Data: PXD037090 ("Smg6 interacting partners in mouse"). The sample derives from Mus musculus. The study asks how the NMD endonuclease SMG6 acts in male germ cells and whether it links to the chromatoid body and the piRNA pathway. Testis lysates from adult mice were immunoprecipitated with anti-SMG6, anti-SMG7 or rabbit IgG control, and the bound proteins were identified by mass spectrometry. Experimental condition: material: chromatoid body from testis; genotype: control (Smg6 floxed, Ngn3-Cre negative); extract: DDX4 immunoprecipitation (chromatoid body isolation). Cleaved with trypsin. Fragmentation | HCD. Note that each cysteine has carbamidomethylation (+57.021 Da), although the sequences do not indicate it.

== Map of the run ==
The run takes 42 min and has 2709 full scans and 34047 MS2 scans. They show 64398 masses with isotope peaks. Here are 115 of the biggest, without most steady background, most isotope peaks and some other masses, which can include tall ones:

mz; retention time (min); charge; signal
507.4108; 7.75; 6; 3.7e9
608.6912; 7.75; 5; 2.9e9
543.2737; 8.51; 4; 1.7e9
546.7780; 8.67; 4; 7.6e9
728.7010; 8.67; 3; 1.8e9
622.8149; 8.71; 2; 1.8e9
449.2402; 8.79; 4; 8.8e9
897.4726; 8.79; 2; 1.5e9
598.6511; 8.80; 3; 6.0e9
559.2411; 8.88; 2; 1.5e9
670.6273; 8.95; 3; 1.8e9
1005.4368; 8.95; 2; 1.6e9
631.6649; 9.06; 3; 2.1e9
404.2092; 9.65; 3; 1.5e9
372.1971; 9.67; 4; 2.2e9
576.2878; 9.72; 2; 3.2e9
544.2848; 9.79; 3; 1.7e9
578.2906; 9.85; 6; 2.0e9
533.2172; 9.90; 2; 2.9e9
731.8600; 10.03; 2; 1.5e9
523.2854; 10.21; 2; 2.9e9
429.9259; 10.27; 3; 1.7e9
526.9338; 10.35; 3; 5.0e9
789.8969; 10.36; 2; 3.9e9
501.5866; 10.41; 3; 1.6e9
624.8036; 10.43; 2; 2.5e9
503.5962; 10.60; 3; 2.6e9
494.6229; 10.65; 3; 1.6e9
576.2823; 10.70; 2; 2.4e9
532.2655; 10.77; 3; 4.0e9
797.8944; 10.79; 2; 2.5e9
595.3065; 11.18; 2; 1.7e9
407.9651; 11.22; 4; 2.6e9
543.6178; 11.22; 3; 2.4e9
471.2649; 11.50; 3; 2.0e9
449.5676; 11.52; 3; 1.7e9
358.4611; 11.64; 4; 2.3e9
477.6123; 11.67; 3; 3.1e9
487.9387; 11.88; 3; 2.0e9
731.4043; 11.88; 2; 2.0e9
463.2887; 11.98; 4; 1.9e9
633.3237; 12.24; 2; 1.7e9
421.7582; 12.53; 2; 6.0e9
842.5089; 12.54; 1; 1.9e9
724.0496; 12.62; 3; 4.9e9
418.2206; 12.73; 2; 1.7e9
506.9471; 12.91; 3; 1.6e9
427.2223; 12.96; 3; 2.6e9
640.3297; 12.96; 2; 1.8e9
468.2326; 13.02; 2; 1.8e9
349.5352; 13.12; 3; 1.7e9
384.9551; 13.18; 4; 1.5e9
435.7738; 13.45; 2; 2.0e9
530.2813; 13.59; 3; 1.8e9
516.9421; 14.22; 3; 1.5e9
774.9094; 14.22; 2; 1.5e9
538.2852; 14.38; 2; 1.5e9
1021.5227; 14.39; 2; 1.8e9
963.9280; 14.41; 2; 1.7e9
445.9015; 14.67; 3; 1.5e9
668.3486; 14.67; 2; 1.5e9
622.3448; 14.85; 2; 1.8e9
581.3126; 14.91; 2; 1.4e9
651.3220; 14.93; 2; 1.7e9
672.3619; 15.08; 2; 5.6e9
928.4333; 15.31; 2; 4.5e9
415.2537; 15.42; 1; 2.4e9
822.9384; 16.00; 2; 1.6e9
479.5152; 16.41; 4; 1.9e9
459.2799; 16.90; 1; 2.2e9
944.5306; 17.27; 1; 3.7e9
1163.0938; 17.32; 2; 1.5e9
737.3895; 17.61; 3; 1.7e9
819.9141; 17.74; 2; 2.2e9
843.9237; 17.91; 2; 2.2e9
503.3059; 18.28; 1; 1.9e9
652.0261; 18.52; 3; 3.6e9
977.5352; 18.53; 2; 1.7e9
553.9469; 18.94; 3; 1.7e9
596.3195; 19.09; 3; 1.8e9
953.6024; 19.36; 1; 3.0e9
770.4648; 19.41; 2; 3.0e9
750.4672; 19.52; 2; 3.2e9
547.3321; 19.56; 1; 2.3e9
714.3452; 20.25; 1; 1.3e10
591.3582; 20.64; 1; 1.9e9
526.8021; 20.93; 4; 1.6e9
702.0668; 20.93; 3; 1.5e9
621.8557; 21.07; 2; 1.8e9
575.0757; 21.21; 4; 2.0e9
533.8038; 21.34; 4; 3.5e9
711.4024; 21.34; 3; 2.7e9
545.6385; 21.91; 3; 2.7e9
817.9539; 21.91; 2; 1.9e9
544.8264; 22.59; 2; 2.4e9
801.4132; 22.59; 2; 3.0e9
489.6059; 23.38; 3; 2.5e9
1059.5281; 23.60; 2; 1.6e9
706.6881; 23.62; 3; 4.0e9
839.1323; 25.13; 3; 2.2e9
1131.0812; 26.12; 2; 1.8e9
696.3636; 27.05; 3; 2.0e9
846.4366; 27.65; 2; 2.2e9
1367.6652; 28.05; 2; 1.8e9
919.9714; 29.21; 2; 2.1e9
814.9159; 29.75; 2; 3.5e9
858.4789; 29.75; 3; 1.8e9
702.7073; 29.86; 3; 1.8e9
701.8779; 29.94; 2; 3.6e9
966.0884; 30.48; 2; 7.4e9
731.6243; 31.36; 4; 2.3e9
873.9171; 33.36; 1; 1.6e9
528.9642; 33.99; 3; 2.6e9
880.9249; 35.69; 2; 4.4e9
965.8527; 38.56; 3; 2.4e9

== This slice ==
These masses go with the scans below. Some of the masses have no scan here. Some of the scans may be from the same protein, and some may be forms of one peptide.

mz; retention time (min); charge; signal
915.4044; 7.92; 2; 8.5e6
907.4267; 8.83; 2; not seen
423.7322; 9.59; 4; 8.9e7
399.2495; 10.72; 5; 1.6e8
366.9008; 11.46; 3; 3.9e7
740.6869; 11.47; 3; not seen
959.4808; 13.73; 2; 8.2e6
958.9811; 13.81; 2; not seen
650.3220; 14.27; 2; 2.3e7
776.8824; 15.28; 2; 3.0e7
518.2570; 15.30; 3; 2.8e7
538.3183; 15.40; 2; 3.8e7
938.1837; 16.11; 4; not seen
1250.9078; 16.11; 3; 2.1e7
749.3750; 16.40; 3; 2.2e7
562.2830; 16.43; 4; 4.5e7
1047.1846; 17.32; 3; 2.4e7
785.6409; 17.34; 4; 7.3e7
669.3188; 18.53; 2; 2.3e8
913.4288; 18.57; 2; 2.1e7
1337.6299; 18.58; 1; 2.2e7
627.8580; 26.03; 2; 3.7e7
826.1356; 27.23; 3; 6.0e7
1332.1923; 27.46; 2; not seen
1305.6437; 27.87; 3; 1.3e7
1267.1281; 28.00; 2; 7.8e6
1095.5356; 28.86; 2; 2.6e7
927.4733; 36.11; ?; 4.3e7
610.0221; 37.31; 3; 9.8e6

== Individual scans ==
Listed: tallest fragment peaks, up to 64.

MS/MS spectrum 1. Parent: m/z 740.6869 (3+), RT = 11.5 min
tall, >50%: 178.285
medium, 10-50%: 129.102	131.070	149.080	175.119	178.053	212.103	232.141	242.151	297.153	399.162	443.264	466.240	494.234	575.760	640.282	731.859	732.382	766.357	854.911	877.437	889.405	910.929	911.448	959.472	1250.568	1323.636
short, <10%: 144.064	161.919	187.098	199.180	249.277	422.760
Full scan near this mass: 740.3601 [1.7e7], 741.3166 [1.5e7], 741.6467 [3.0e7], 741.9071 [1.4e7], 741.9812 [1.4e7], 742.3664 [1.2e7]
Candidate: SSHSICNVQHELSSPNPAQK
Confidence: highly likely
Marked peaks: 129.102 (y1-H2O) | 443.264 (y4) | 854.911 (y15^2+) | 889.405 (b16^2+) | 640.282 (b11^2+) | 911.448 (y16^2+) | 494.234 (b5-H2O) | 399.162 (b4) | 575.760 (b10^2+)

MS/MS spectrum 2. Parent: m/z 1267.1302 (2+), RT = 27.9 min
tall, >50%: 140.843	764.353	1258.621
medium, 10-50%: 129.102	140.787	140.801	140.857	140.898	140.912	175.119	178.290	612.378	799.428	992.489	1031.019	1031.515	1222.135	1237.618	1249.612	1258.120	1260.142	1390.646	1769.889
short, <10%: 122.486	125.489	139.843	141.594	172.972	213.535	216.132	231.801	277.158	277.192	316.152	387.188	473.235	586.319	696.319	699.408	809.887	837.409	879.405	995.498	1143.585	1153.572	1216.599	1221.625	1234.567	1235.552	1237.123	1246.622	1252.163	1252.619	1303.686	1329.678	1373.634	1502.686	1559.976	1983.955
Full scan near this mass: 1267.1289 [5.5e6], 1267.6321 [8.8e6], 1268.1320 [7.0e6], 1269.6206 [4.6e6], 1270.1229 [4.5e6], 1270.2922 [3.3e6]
Candidate: GASKEILSEVERNLQDAMQVCR
Confidence: highly likely
Marked peaks: 1258.621 (precursor-NH3^2+) | 764.353 (y6) | 1769.889 (b16) | 1031.515 (y17^2+ M+1) | 1258.120 (precursor-H2O^2+) | 175.119 (y1) | 1031.019 (y17^2+) | 1390.646 (y11) | 473.235 (b5) | 1234.567 (y10) | 1373.634 (y11-NH3) | 1143.585 (b11) | 316.152 (internal SEV) | 586.319 (b6) | 1502.686 (y12-NH3) | 809.887 (y13^2+) | 699.408 (b7) | 216.132 (internal SK)

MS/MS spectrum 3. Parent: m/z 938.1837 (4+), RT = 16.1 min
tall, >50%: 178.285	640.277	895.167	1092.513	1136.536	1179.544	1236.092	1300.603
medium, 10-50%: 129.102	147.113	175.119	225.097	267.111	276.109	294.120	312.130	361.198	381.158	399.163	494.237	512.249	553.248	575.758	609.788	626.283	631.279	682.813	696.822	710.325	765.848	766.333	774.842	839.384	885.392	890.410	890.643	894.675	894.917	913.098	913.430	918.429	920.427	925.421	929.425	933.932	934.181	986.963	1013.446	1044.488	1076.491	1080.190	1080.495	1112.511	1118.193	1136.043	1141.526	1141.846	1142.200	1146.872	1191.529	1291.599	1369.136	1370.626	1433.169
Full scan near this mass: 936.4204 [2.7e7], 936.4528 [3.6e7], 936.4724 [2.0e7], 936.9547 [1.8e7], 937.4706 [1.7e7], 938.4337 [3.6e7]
Relative to scan 1, this peptide measures about 1529.67 Da heavier. Shared peaks include that scan's b4, b10^2+ and b11^2+.
Candidate: SSHSICNVQHELSSPNPAQKESREENWQEWR
Confidence: almost certain
Marked peaks: 1179.544 (y19^2+) | 1236.092 (y20^2+) | 1092.513 (y17^2+) | 1300.603 (y21^2+) | 1136.536 (y18^2+ M+1) | 640.277 (b11^2+) | 1146.872 (y28^3+) | 312.130 (b3) | 986.963 (y15^2+) | 934.181 (precursor-NH3^4+ M+1) | 933.932 (precursor-NH3^4+) | 361.198 (y2) | 913.430 (y22^3+ M+1) | 1369.136 (y22^2+) | 575.758 (b10^2+) | 1136.043 (y18^2+) | 1013.446 (b9) | 381.158 (b4-H2O) | 494.237 (b5-H2O) | 885.392 (b8) | 399.163 (b4) | 696.822 (b12^2+) | 929.425 (b17-NH3^2+) | 175.119 (y1) | 294.120 (b3-H2O) | 225.097 (internal SH) | 913.098 (y22^3+) | 1291.599 (y21-H2O^2+) | 765.848 (y11-H2O^2+) | 1433.169 (y23^2+) | 918.429 (y6) | 512.249 (b5) | 774.842 (y11^2+) | 710.325 (y10^2+) | 631.279 (b11-H2O^2+) | 267.111 (internal HE) | 766.333 (y11-NH3^2+)

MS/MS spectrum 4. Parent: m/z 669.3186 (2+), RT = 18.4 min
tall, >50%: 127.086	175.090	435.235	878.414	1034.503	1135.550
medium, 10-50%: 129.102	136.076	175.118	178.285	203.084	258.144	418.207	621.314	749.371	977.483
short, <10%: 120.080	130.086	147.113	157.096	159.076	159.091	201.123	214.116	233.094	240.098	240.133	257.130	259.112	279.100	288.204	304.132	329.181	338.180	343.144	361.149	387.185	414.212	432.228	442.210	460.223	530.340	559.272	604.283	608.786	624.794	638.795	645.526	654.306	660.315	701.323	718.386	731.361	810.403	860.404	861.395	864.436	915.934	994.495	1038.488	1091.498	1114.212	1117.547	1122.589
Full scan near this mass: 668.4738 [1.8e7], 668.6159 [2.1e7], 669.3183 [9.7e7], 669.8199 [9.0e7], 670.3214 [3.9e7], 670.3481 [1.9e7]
Candidate: AMTGVEQWPYR
Confidence: almost certain
Marked peaks: 878.414 (y6) | 435.235 (y3) | 1135.550 (y9) | 1034.503 (y8) | 175.090 (a2) | 749.371 (y5) | 621.314 (y4) | 203.084 (b2) | 129.102 (internal GV-CO) | 175.118 (y1) | 136.076 (Imm-Y) | 977.483 (y7) | 418.207 (y3-NH3) | 258.144 (internal TGV) | 432.228 (a5) | 159.076 (internal TG) | 860.404 (y6-H2O) | 624.794 (y10-H2O^2+) | 304.132 (b3) | 343.144 (b4-H2O) | 442.210 (b5-H2O) | 159.091 (Imm-W) | 660.315 (precursor-H2O^2+) | 559.272 (y9-H2O^2+) | 361.149 (b4) | 1117.547 (y9-H2O) | 338.180 (y2) | 604.283 (y4-NH3) | 861.395 (y6-NH3) | 157.096 (internal GV) | 240.133 (internal TGV-H2O) | 233.094 (internal MT) | 460.223 (b5) | 387.185 (internal TGVE)

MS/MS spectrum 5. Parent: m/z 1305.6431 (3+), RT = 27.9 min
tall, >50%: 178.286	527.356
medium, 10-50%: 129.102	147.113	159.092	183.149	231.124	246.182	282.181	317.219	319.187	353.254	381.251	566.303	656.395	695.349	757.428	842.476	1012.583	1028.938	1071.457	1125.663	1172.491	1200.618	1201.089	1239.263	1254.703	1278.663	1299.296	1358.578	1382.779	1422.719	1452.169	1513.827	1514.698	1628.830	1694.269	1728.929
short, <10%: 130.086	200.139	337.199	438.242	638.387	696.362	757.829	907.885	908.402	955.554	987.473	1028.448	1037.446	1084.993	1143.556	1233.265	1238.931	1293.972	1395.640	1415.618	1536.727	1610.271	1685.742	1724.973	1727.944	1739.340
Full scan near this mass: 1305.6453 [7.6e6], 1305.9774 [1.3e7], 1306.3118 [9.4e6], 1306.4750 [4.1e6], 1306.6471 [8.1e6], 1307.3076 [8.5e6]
Candidate: AKHTQESCETWGVNGETGTLVDMKELGIWEPLAVK with an M+1 precursor
Confidence: almost certain
Marked peaks: 527.356 (y5) | 1012.583 (y9) | 1239.263 (y33^3+ M+1) | 842.476 (y7) | 1514.698 (b13) | 1254.703 (y11) | 1358.578 (b11) | 317.219 (y3) | 129.102 (y1-H2O) | 282.181 (internal PLA) | 1125.663 (y10) | 1513.827 (y13) | 246.182 (y2) | 1299.296 (precursor-H2O^3+) | 1200.618 (y22^2+) | 1071.457 (b9) | 1382.779 (y12) | 656.395 (y6) | 147.113 (y1) | 381.251 (internal PLAV) | 1028.938 (b19-NH3^2+) | 1172.491 (b10) | 695.349 (b6) | 319.187 (b3-H2O) | 1278.663 (y24^2+) | 566.303 (b5) | 757.428 (y13^2+) | 1694.269 (b30^2+) | 159.092 (Imm-W) | 1028.448 (b19-H2O^2+) | 757.829 (b13^2+) | 1536.727 (b28^2+) | 955.554 (y8) | 1084.993 (b20-H2O^2+) | 638.387 (y6-H2O) | 438.242 (b4) | 907.885 (b16^2+) | 1727.944 (y15) | 1610.271 (y29^2+) | 1415.618 (b12) | 200.139 (b2) | 1238.931 (y33^3+) | 1685.742 (b15) | 1037.446 (b19^2+) | 337.199 (b3) | 130.086 (y1-NH3)

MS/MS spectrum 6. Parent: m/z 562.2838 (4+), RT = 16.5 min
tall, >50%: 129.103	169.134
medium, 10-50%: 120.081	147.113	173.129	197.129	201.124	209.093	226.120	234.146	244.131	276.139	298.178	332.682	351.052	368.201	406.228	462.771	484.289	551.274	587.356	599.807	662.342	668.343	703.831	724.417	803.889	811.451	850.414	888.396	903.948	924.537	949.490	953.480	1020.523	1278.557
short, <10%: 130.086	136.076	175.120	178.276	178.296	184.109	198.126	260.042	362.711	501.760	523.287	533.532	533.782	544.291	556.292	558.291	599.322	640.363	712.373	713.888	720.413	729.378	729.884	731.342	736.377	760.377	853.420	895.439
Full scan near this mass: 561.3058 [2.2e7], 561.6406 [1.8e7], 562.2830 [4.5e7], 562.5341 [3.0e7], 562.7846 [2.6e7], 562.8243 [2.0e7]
Candidate: DKPVTVSLKDFQCEDHISK
Confidence: almost certain
Marked peaks: 129.103 (y1-H2O) | 903.948 (y15^2+) | 226.120 (b2-H2O) | 668.343 (y17^3+) | 803.889 (y13^2+) | 234.146 (y2) | 120.081 (Imm-F) | 244.131 (b2) | 953.480 (y16^2+) | 147.113 (y1) | 298.178 (internal PVT) | 1278.557 (y10) | 888.396 (y7) | 484.289 (y4) | 703.831 (y11^2+) | 853.420 (y14^2+) | 533.782 (y18^4+ M+1) | 523.287 (b5-H2O) | 533.532 (y18^4+) | 895.439 (y15-NH3^2+) | 760.377 (y12^2+) | 599.322 (y5) | 640.363 (b6) | 130.086 (y1-NH3)

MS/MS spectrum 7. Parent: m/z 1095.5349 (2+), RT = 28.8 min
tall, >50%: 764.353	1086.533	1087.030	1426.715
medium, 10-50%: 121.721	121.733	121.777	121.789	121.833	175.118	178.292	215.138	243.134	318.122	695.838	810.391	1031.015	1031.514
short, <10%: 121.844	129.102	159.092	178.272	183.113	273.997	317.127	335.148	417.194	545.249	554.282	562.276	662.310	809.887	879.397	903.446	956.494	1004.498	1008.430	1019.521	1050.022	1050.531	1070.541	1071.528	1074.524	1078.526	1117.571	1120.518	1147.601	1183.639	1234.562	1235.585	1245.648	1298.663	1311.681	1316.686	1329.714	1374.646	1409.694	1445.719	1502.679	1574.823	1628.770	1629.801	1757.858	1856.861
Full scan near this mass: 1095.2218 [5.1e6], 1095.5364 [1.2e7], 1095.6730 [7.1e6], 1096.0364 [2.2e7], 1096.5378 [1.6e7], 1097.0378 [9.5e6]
Against scan 2, this peptide measures about 343.19 Da lighter. The peaks in common include that scan's y1, y6, y10, y13^2+ and y17^2+. Moved by the same mass: that scan's b6 to 243.134 (b2 here), b16 to 1426.715 (b12 here).
Candidate: EILSEVERNLQDAMQVCR
Confidence: almost certain
Marked peaks: 1087.030 (precursor-NH3^2+) | 764.353 (y6) | 1426.715 (b12) | 1086.533 (precursor-H2O^2+) | 695.838 (y11^2+) | 175.118 (y1) | 1031.514 (y17^2+ M+1) | 215.138 (a2) | 318.122 (y2-NH3) | 1031.015 (y17^2+) | 810.391 (y13^2+ M+1) | 243.134 (b2) | 1234.562 (y10) | 335.148 (y2) | 809.887 (y13^2+) | 562.276 (y4) | 1120.518 (y9) | 417.194 (y3-NH3) | 956.494 (b8) | 554.282 (b5-H2O) | 1183.639 (b10) | 1070.541 (b9) | 1628.770 (b14) | 545.249 (y4-NH3) | 1502.679 (y12-NH3) | 1409.694 (b12-NH3) | 1311.681 (b11)

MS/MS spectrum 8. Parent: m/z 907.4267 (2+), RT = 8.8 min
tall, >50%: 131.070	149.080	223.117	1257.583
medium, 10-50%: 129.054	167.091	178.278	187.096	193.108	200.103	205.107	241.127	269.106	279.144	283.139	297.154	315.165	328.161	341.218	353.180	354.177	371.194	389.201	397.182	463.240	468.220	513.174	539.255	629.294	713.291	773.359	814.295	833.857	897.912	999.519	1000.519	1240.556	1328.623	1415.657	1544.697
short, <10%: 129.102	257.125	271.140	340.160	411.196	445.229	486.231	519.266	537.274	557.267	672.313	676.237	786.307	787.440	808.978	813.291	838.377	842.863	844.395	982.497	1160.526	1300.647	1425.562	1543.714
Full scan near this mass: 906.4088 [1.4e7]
Candidate: AAGAGASAPSTQATCNGPPK
Confidence: almost certain
Marked peaks: 1257.583 (y12) | 468.220 (b7-H2O) | 1415.657 (y14) | 1328.623 (y13) | 200.103 (b3) | 1240.556 (y12-NH3) | 328.161 (b5) | 539.255 (b8-H2O) | 773.359 (y7) | 629.294 (y12^2+) | 341.218 (y3) | 672.313 (y6) | 844.395 (y8) | 486.231 (b7) | 1160.526 (y11) | 1543.714 (y16) | 129.102 (y1-H2O) | 257.125 (internal AGAG) | 557.267 (b8) | 271.140 (b4)

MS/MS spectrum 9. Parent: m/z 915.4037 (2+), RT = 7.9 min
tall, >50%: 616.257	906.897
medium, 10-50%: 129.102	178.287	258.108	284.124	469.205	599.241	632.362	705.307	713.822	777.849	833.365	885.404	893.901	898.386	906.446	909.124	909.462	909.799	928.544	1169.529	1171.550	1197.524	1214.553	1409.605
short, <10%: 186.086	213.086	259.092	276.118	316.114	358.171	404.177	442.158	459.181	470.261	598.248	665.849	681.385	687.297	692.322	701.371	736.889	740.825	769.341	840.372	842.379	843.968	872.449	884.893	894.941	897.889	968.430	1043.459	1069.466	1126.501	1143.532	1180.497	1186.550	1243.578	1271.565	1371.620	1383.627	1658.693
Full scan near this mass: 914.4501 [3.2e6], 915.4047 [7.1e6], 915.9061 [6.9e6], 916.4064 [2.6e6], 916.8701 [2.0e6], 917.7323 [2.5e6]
Candidate: [Carbamyl]-KGDDQNRQTGAPDAGQE
Confidence: about even
Marked peaks: 906.897 (precursor-NH3^2+) | 616.257 (y6) | 1197.524 (b11-NH3) | 1214.553 (b11) | 705.307 (b13-NH3^2+) | 833.365 (b16-NH3^2+) | 469.205 (internal PDAGQ) | 284.124 (internal APD) | 599.241 (y6-NH3) | 713.822 (b13^2+) | 777.849 (b15^2+) | 1409.605 (b13-NH3) | 258.108 (y2-H2O) | 259.092 (y2-NH3) | 404.177 (y4) | 598.248 (y6-H2O) | 186.086 (internal GQ) | 1143.532 (b10) | 1371.620 (y13) | 459.181 (b4) | 740.825 (b14-NH3^2+) | 213.086 (internal PD) | 276.118 (y2) | 1186.550 (a11) | 442.158 (b4-NH3) | 1658.693 (y16) | 687.297 (y7) | 1069.466 (b9-NH3) | 968.430 (b8-NH3) | 1126.501 (b10-NH3) | 769.341 (b15-NH3^2+) | 358.171 (internal QTGA) | 316.114 (y3-NH3) | 1243.578 (y12) | 840.372 (b7-NH3)

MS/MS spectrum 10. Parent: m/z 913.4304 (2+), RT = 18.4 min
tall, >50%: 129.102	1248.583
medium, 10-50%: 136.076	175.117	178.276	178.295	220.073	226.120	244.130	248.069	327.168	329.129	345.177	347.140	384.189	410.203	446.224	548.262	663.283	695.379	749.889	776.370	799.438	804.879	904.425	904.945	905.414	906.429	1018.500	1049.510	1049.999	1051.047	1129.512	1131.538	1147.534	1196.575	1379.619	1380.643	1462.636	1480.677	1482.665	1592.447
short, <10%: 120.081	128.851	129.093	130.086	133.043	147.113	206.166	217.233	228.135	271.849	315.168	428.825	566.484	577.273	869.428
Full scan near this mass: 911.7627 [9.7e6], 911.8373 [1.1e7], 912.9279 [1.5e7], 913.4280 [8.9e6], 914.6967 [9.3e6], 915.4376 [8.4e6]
Candidate: unassigned

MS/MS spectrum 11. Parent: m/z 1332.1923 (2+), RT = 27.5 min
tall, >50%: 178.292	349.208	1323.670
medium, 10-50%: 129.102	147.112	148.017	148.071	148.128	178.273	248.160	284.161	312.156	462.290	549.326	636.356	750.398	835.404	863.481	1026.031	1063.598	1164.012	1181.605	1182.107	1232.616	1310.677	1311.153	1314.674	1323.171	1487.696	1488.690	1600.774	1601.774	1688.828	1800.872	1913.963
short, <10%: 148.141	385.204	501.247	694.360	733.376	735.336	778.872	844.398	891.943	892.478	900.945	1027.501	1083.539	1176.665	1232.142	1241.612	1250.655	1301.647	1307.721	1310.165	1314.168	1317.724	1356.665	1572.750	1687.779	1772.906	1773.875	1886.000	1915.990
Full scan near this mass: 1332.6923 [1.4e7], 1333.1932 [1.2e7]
Candidate: ISTPVDVNNREMMLSIINSSITTK
Confidence: almost certain
Marked peaks: 1323.670 (precursor-NH3^2+) | 349.208 (y3) | 1026.031 (y18^2+) | 1182.107 (y21^2+ M+1) | 1323.171 (precursor-H2O^2+) | 750.398 (y7) | 863.481 (y8) | 1181.605 (y21^2+) | 248.160 (y2) | 1601.774 (b14 M+1) | 636.356 (y6) | 835.404 (b15-H2O^2+) | 549.326 (y5) | 1600.774 (b14) | 462.290 (y4) | 1913.963 (b17) | 1063.598 (y10) | 284.161 (b3-H2O) | 1800.872 (b16) | 147.112 (y1) | 312.156 (internal PVD) | 129.102 (y1-H2O) | 1488.690 (b13 M+1) | 1487.696 (b13) | 1083.539 (y19^2+) | 1356.665 (b12) | 1232.142 (y22^2+) | 1772.906 (a16) | 733.376 (y7-NH3) | 844.398 (b15^2+) | 1176.665 (y11) | 385.204 (internal STPV) | 735.336 (b13-H2O^2+) | 891.943 (b16-H2O^2+) | 900.945 (b16^2+) | 1307.721 (y12)

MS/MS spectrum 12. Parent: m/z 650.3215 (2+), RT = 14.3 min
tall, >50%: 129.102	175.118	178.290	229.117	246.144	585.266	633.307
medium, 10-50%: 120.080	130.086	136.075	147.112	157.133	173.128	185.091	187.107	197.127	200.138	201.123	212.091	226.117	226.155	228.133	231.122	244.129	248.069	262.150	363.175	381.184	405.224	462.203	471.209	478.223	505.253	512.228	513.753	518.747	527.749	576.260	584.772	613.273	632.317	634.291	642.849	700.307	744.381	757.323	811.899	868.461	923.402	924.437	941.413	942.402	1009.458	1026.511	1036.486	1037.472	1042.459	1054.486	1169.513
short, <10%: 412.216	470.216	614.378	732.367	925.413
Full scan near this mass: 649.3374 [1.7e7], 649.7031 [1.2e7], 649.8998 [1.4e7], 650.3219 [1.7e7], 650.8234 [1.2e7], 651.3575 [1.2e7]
Candidate: DKHMTSGPSINI
Confidence: almost certain
Marked peaks: 246.144 (y2) | 229.117 (y2-NH3) | 1054.486 (b10) | 462.203 (b9-H2O^2+) | 512.228 (b4) | 923.402 (b9-H2O) | 471.209 (b9^2+) | 941.413 (b9) | 757.323 (b7) | 226.117 (b2-H2O) | 518.747 (b10-H2O^2+) | 228.133 (y2-H2O) | 1036.486 (b10-H2O) | 527.749 (b10^2+) | 613.273 (b5) | 584.772 (b11^2+) | 700.307 (b6) | 244.129 (b2) | 576.260 (b11-NH3^2+) | 1037.472 (b10-NH3) | 363.175 (b3-H2O) | 381.184 (b3) | 412.216 (internal PSIN)

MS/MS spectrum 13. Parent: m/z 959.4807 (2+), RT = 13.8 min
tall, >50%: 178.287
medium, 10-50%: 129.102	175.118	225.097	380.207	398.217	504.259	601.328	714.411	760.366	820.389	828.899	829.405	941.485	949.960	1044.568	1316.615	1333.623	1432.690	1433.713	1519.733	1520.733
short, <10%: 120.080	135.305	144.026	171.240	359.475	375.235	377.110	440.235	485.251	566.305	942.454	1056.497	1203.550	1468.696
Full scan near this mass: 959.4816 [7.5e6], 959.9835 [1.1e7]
Candidate: LFHSVCESKDLPETVR with an M+1 precursor
Confidence: almost certain
Marked peaks: 829.405 (y14^2+ M+1) | 398.217 (b3) | 828.899 (y14^2+) | 714.411 (y6) | 1333.623 (y11) | 601.328 (y5) | 1520.733 (y13 M+1) | 175.118 (y1) | 1519.733 (y13) | 1432.690 (y12) | 760.366 (y13^2+) | 949.960 (precursor-H2O^2+) | 820.389 (y14-NH3^2+) | 225.097 (internal HS) | 380.207 (b3-H2O) | 1316.615 (b11) | 1044.568 (y9) | 566.305 (b5-H2O) | 485.251 (b4) | 375.235 (y3) | 1203.550 (b10) | 377.110 (internal CES) | 120.080 (Imm-F)

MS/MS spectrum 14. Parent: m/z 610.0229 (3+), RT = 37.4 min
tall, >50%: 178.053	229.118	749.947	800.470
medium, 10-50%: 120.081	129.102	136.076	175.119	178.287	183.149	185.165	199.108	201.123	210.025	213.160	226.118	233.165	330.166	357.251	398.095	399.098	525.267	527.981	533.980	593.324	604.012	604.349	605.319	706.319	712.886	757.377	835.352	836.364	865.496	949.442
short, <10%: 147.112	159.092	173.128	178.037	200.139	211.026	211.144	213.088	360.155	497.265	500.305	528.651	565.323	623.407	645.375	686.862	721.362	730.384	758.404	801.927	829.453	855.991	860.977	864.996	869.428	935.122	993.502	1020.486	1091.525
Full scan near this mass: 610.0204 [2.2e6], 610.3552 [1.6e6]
Candidate: VETPLEEAIKFLTPLK
Confidence: highly likely
Marked peaks: 800.470 (y14^2+) | 749.947 (y13^2+) | 229.118 (b2) | 120.081 (Imm-F) | 129.102 (y1-H2O) | 201.123 (a2) | 604.349 (precursor-NH3^3+) | 604.012 (precursor-H2O^3+) | 865.496 (y15^2+ M+1) | 330.166 (b3) | 533.980 (y14^3+) | 357.251 (y3) | 869.428 (b8) | 500.305 (y13^3+) | 147.112 (y1) | 864.996 (y15^2+) | 855.991 (y15-H2O^2+)

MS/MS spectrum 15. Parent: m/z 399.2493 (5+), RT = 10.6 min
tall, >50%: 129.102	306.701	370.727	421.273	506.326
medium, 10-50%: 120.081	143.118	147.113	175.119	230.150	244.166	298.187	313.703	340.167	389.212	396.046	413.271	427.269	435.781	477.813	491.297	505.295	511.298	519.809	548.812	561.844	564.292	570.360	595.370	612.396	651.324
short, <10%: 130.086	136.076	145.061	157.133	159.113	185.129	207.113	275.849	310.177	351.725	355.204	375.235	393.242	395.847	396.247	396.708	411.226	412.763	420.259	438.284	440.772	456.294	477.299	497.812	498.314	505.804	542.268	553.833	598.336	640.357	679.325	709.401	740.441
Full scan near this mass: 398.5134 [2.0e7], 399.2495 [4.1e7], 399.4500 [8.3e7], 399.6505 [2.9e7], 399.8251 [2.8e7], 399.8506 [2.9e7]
Candidate: no reliable match

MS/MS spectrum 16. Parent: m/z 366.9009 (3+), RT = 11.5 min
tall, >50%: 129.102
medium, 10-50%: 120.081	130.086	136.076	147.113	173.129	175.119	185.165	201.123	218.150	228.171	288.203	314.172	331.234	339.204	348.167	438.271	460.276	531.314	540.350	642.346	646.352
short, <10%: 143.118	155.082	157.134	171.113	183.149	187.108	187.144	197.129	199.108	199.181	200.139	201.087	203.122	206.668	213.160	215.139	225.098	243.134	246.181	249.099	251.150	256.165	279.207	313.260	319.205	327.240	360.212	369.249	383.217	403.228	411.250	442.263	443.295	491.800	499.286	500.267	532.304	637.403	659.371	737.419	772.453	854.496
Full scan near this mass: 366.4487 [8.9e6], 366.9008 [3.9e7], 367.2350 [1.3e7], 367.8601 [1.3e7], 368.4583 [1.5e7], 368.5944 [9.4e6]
Candidate: VKVLQAELAK
Confidence: almost certain
Marked peaks: 129.102 (y1-H2O) | 147.113 (y1) | 218.150 (y2) | 531.314 (y5) | 130.086 (y1-NH3) | 331.234 (y3) | 228.171 (b2) | 460.276 (y4) | 642.346 (y6-NH3) | 314.172 (internal AEL) | 201.123 (y2-NH3) | 327.240 (b3) | 491.800 (y9-NH3^2+) | 442.263 (y4-H2O) | 772.453 (y7) | 200.139 (y2-H2O) | 854.496 (y8-NH3) | 659.371 (y6)
Likely interfering peptide: GKLEAIITPPPAKK, charge 4, m/z 366.48; its peaks: 443.295 (y4) | 499.286 (b5) | 540.350 (y5) | 637.403 (y6)

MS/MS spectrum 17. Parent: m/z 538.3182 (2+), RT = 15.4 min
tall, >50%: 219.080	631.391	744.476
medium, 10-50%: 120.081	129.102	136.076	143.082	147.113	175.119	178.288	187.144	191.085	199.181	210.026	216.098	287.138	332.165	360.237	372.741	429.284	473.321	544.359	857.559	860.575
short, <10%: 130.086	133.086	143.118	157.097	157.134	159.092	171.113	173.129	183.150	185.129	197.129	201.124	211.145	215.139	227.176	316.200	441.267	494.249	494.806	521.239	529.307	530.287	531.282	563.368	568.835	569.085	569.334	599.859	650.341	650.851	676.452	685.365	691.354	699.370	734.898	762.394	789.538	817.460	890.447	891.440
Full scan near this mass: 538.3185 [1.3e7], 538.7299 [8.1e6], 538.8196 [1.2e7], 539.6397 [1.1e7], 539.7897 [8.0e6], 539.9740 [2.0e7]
Candidate: SMLLSAIGKR
Confidence: almost certain
Marked peaks: 631.391 (y6) | 744.476 (y7) | 219.080 (b2) | 857.559 (y8) | 332.165 (b3) | 191.085 (a2) | 175.119 (y1) | 429.284 (y8^2+) | 544.359 (y5) | 199.181 (internal LL-CO) | 473.321 (y4) | 372.741 (y7^2+) | 360.237 (y3) | 157.134 (internal AI-CO) | 227.176 (internal LL) | 185.129 (internal AI) | 201.124 (internal LS) | 173.129 (internal LS-CO) | 316.200 (y6^2+) | 143.118 (internal IG-CO) | 494.806 (y9^2+) | 171.113 (internal IG)

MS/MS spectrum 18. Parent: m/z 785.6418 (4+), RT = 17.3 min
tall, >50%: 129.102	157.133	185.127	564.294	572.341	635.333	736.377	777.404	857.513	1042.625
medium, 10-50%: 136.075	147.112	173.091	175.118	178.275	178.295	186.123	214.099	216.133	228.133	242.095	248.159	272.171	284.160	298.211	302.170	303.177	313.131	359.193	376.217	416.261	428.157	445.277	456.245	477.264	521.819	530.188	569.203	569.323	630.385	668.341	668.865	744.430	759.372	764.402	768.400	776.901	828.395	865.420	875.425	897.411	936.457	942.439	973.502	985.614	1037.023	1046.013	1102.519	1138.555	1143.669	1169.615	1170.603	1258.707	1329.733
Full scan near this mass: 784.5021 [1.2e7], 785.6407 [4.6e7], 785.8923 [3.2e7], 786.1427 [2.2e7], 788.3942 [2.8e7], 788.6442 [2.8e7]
Candidate: ALLLSKLEYEEHKQDYENAETASTQTK
Confidence: highly likely
Marked peaks: 736.377 (y7) | 157.133 (a2) | 185.127 (b2) | 129.102 (y1-H2O) | 564.294 (y5) | 635.333 (y6) | 298.211 (b3) | 865.420 (y8) | 477.264 (y4) | 136.075 (Imm-Y) | 936.457 (y9) | 376.217 (y3) | 248.159 (y2) | 359.193 (y3-NH3) | 147.112 (y1)

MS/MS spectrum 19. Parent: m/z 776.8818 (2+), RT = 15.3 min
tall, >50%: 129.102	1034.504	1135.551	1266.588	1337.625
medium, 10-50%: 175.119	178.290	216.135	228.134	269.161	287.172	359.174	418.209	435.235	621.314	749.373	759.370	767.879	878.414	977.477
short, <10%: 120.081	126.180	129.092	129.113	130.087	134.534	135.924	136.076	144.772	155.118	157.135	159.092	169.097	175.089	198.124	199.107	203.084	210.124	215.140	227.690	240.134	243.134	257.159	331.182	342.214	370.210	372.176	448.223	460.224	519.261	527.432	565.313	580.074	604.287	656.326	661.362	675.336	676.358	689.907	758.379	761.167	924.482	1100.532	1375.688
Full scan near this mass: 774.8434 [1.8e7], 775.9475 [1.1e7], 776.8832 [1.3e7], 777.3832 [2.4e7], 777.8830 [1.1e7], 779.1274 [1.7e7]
Relative to scan 4, the neutral mass is about 215.13 Da heavier. The peaks in common include scan 4's y1, y3, y4, y5, y6, y7, y8 and y9. Moved by the same mass: scan 4's b2 to 418.209 (b4 here), b3 to 519.261 (b5 here).
Candidate: SKAMTGVEQWPYR
Confidence: almost certain
Marked peaks: 1337.625 (y11) | 1135.551 (y9) | 1034.504 (y8) | 1266.588 (y10) | 216.135 (b2) | 435.235 (y3) | 878.414 (y6) | 418.209 (b4) | 287.172 (b3) | 269.161 (b3-H2O) | 175.119 (y1) | 621.314 (y4) | 977.477 (y7) | 749.373 (y5) | 767.879 (precursor-H2O^2+) | 199.107 (b2-NH3) | 198.124 (b2-H2O) | 136.076 (Imm-Y) | 129.113 (Imm-R) | 604.287 (y4-NH3) | 519.261 (b5) | 175.089 (internal AM-CO) | 331.182 (internal KAM) | 1100.532 (b10-H2O) | 159.092 (Imm-W) | 203.084 (internal AM)

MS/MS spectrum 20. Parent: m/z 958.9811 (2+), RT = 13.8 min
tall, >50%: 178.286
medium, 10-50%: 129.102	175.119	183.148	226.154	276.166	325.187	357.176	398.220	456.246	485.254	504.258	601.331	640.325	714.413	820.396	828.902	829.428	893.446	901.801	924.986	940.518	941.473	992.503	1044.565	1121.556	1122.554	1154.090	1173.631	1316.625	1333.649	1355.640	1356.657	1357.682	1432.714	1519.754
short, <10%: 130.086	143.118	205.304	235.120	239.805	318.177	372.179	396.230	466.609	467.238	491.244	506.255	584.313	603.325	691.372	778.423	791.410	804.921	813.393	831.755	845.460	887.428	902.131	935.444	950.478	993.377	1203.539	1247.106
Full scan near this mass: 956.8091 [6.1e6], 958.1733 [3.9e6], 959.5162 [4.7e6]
Candidate: LFHSVCESKDLPETVR
Confidence: almost certain
Marked peaks: 714.413 (y6) | 828.902 (y14^2+) | 1333.649 (y11) | 398.220 (b3) | 175.119 (y1) | 1519.754 (y13) | 829.428 (y7) | 820.396 (y14-NH3^2+) | 601.331 (y5) | 1044.565 (y9) | 940.518 (y8-NH3) | 1432.714 (y12) | 1316.625 (b11) | 485.254 (b4) | 893.446 (y15-H2O^2+) | 1173.631 (y10) | 813.393 (b14-H2O^2+) | 467.238 (b4-H2O) | 950.478 (precursor-NH3^2+) | 1203.539 (b10) | 584.313 (b5)

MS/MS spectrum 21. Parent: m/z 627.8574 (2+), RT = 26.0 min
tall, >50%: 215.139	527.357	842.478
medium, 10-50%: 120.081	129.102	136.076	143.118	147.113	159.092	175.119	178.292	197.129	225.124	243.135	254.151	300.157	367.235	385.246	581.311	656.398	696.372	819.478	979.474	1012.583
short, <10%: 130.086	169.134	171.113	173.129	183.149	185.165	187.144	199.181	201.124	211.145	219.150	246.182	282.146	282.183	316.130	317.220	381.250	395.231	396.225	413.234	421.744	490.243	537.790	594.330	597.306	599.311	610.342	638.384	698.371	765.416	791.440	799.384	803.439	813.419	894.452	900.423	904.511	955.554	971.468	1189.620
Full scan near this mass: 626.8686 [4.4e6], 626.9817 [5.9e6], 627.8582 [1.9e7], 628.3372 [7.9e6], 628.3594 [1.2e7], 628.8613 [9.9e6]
Candidate: ELGIWEPLAVK
Confidence: almost certain
Marked peaks: 842.478 (y7) | 527.357 (y5) | 215.139 (a2) | 1012.583 (y9) | 129.102 (y1-H2O) | 300.157 (b3) | 143.118 (internal LG-CO) | 225.124 (b2-H2O) | 656.398 (y6) | 159.092 (Imm-W) | 243.135 (b2) | 385.246 (a4) | 147.113 (y1) | 581.311 (b5-H2O) | 638.384 (y6-H2O) | 316.130 (internal WE) | 395.231 (b4-H2O) | 282.183 (internal PLA) | 413.234 (b4) | 381.250 (internal PLAV) | 599.311 (b5) | 317.220 (y3) | 246.182 (y2) | 282.146 (b3-H2O) | 130.086 (y1-NH3) | 421.744 (y7^2+) | 171.113 (internal LG) | 183.149 (internal PL-CO) | 955.554 (y8) | 211.145 (internal PL)

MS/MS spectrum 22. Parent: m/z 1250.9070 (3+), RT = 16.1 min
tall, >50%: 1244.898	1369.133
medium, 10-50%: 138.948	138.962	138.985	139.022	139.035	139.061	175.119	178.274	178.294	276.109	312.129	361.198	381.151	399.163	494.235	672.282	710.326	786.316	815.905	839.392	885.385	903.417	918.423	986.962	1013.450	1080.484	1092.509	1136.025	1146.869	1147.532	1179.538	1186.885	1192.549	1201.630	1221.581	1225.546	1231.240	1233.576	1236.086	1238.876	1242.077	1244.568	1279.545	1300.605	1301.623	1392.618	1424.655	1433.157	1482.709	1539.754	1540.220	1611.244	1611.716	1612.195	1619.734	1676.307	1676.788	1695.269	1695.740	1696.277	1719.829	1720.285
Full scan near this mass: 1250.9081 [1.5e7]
Candidate: SSHSICNVQHELSSPNPAQKESREENWQEWR with an M+1 precursor
Confidence: almost certain
Marked peaks: 1244.898 (precursor-NH3^3+) | 1369.133 (y22^2+) | 361.198 (y2) | 1433.157 (y23^2+) | 1092.509 (y17^2+) | 399.163 (b4) | 1179.538 (y19^2+) | 1619.734 (y26^2+) | 1424.655 (y23-NH3^2+) | 1236.086 (y20^2+) | 494.235 (b5-H2O) | 1192.549 (y29^3+) | 1146.869 (y28^3+) | 1300.605 (y21^2+) | 1244.568 (precursor-H2O^3+) | 710.326 (y10^2+) | 986.962 (y15^2+) | 885.385 (b8) | 175.119 (y1) | 1013.450 (b9) | 312.129 (b3) | 1676.788 (y12) | 381.151 (b4-H2O) | 1136.025 (y18^2+) | 786.316 (b7) | 672.282 (b6) | 1279.545 (b11) | 918.423 (y6) | 1695.269 (b29^2+) | 1676.307 (y27^2+) | 1482.709 (y24^2+) | 1611.244 (y26-NH3^2+) | 1392.618 (b12)

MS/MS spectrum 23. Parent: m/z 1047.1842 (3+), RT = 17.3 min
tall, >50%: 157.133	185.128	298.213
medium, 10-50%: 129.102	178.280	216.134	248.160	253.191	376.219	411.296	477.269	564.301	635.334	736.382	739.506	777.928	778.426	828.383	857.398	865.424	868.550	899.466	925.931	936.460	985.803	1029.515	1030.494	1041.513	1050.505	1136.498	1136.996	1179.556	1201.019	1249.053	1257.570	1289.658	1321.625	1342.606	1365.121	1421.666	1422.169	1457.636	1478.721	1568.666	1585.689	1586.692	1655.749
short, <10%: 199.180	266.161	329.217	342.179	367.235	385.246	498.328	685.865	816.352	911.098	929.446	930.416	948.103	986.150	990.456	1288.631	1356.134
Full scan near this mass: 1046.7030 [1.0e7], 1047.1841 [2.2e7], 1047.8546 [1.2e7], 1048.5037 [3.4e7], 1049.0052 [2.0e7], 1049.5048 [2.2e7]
The same neutral mass as scan 18, at another charge and at about the same time. Recurring here: scan 18's y2, y3, y4, y5, y6, y7, y8 and y9.
Candidate: ALLLSKLEYEEHKQDYENAETASTQTK
Confidence: almost certain
Marked peaks: 298.213 (b3) | 185.128 (b2) | 157.133 (a2) | 1365.121 (y23^2+) | 129.102 (y1-H2O) | 1422.169 (y24^2+ M+1) | 736.382 (y7) | 564.301 (y5) | 1257.570 (y21^2+) | 248.160 (y2) | 1041.513 (precursor-NH3^3+) | 1342.606 (y12) | 1050.505 (y10) | 411.296 (b4) | 1457.636 (y13) | 1201.019 (y20^2+) | 1136.996 (y19^2+ M+1) | 865.424 (y8) | 925.931 (y16^2+) | 739.506 (b7) | 857.398 (y15^2+) | 936.460 (y9) | 216.134 (internal SK) | 778.426 (b13^2+ M+1) | 477.269 (y4) | 1586.692 (y14 M+1) | 635.334 (y6) | 1179.556 (y11) | 899.466 (b15^2+) | 1421.666 (y24^2+) | 777.928 (b13^2+) | 1321.625 (y22^2+) | 1568.666 (y14-NH3) | 376.219 (y3) | 868.550 (b8) | 1136.498 (y19^2+) | 1585.689 (y14) | 1249.053 (y21-NH3^2+) | 329.217 (internal LSK) | 990.456 (y17^2+) | 266.161 (internal HK) | 1356.134 (y23-H2O^2+) | 498.328 (b5) | 1288.631 (b22^2+)

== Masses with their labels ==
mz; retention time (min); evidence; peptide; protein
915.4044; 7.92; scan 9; [Carbamyl]-KGDDQNRQTGAPDAGQE (only a guess); Cct3, if the peptide is right
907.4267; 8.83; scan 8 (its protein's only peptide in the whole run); AAGAGASAPSTQATCNGPPK; Lrch4 (rests on one peptide)
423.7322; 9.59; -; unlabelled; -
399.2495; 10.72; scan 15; unlabelled; -
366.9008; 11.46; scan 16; VKVLQAELAK; Gkap1
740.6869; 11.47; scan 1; SSHSICNVQHELSSPNPAQK; Gkap1
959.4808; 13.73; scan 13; LFHSVCESKDLPETVR with an M+1 precursor; Naa15
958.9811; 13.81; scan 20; LFHSVCESKDLPETVR; Naa15
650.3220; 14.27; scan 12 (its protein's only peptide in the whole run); DKHMTSGPSINI; RIKEN cDNA 1700020N01 gene (Q8CF20) (rests on one peptide)
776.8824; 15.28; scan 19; SKAMTGVEQWPYR; Cct3
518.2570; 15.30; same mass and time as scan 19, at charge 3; SKAMTGVEQWPYR; Cct3
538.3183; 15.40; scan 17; SMLLSAIGKR; Abcf2
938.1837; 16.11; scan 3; SSHSICNVQHELSSPNPAQKESREENWQEWR; Gkap1
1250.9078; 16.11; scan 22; SSHSICNVQHELSSPNPAQKESREENWQEWR with an M+1 precursor; Gkap1
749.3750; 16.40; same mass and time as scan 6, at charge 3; DKPVTVSLKDFQCEDHISK; Gkap1
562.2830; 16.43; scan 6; DKPVTVSLKDFQCEDHISK; Gkap1
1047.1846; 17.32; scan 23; ALLLSKLEYEEHKQDYENAETASTQTK; Gkap1
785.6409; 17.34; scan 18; ALLLSKLEYEEHKQDYENAETASTQTK; Gkap1
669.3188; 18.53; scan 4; AMTGVEQWPYR; Cct3
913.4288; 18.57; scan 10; unlabelled; -
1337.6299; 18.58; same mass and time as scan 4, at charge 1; AMTGVEQWPYR; Cct3
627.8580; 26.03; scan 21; ELGIWEPLAVK; Cct3
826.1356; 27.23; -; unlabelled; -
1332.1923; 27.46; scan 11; ISTPVDVNNREMMLSIINSSITTK; Cct3
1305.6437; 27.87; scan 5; AKHTQESCETWGVNGETGTLVDMKELGIWEPLAVK with an M+1 precursor; Cct3
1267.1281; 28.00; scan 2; GASKEILSEVERNLQDAMQVCR; Cct3
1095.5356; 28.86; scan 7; EILSEVERNLQDAMQVCR; Cct3
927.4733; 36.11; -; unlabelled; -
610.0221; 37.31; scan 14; VETPLEEAIKFLTPLK; Naa15

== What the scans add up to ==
- Scans 1, 3, 6, 16, 18, 22 and 23: 5 peptides of G kinase-anchoring protein 1 (Gkap1, Q9JMB0). These scans cover residues 85-115, 133-159, 174-192 and 340-349 of its 366 residues.
- Scans 2, 4, 5, 7, 11, 19 and 21: 7 peptides of T-complex protein 1 subunit gamma (Cct3, P80318). These scans cover residues 140-163, 378-399, 426-438 and 468-502 of its 545 residues. Scan 9 may belong here too.
- Scans 13, 14 and 20: 2 peptides of N-alpha-acetyltransferase 15, NatA auxiliary subunit (Naa15, Q80UM3). These scans cover residues 650-665 and 715-730 of its 865 residues.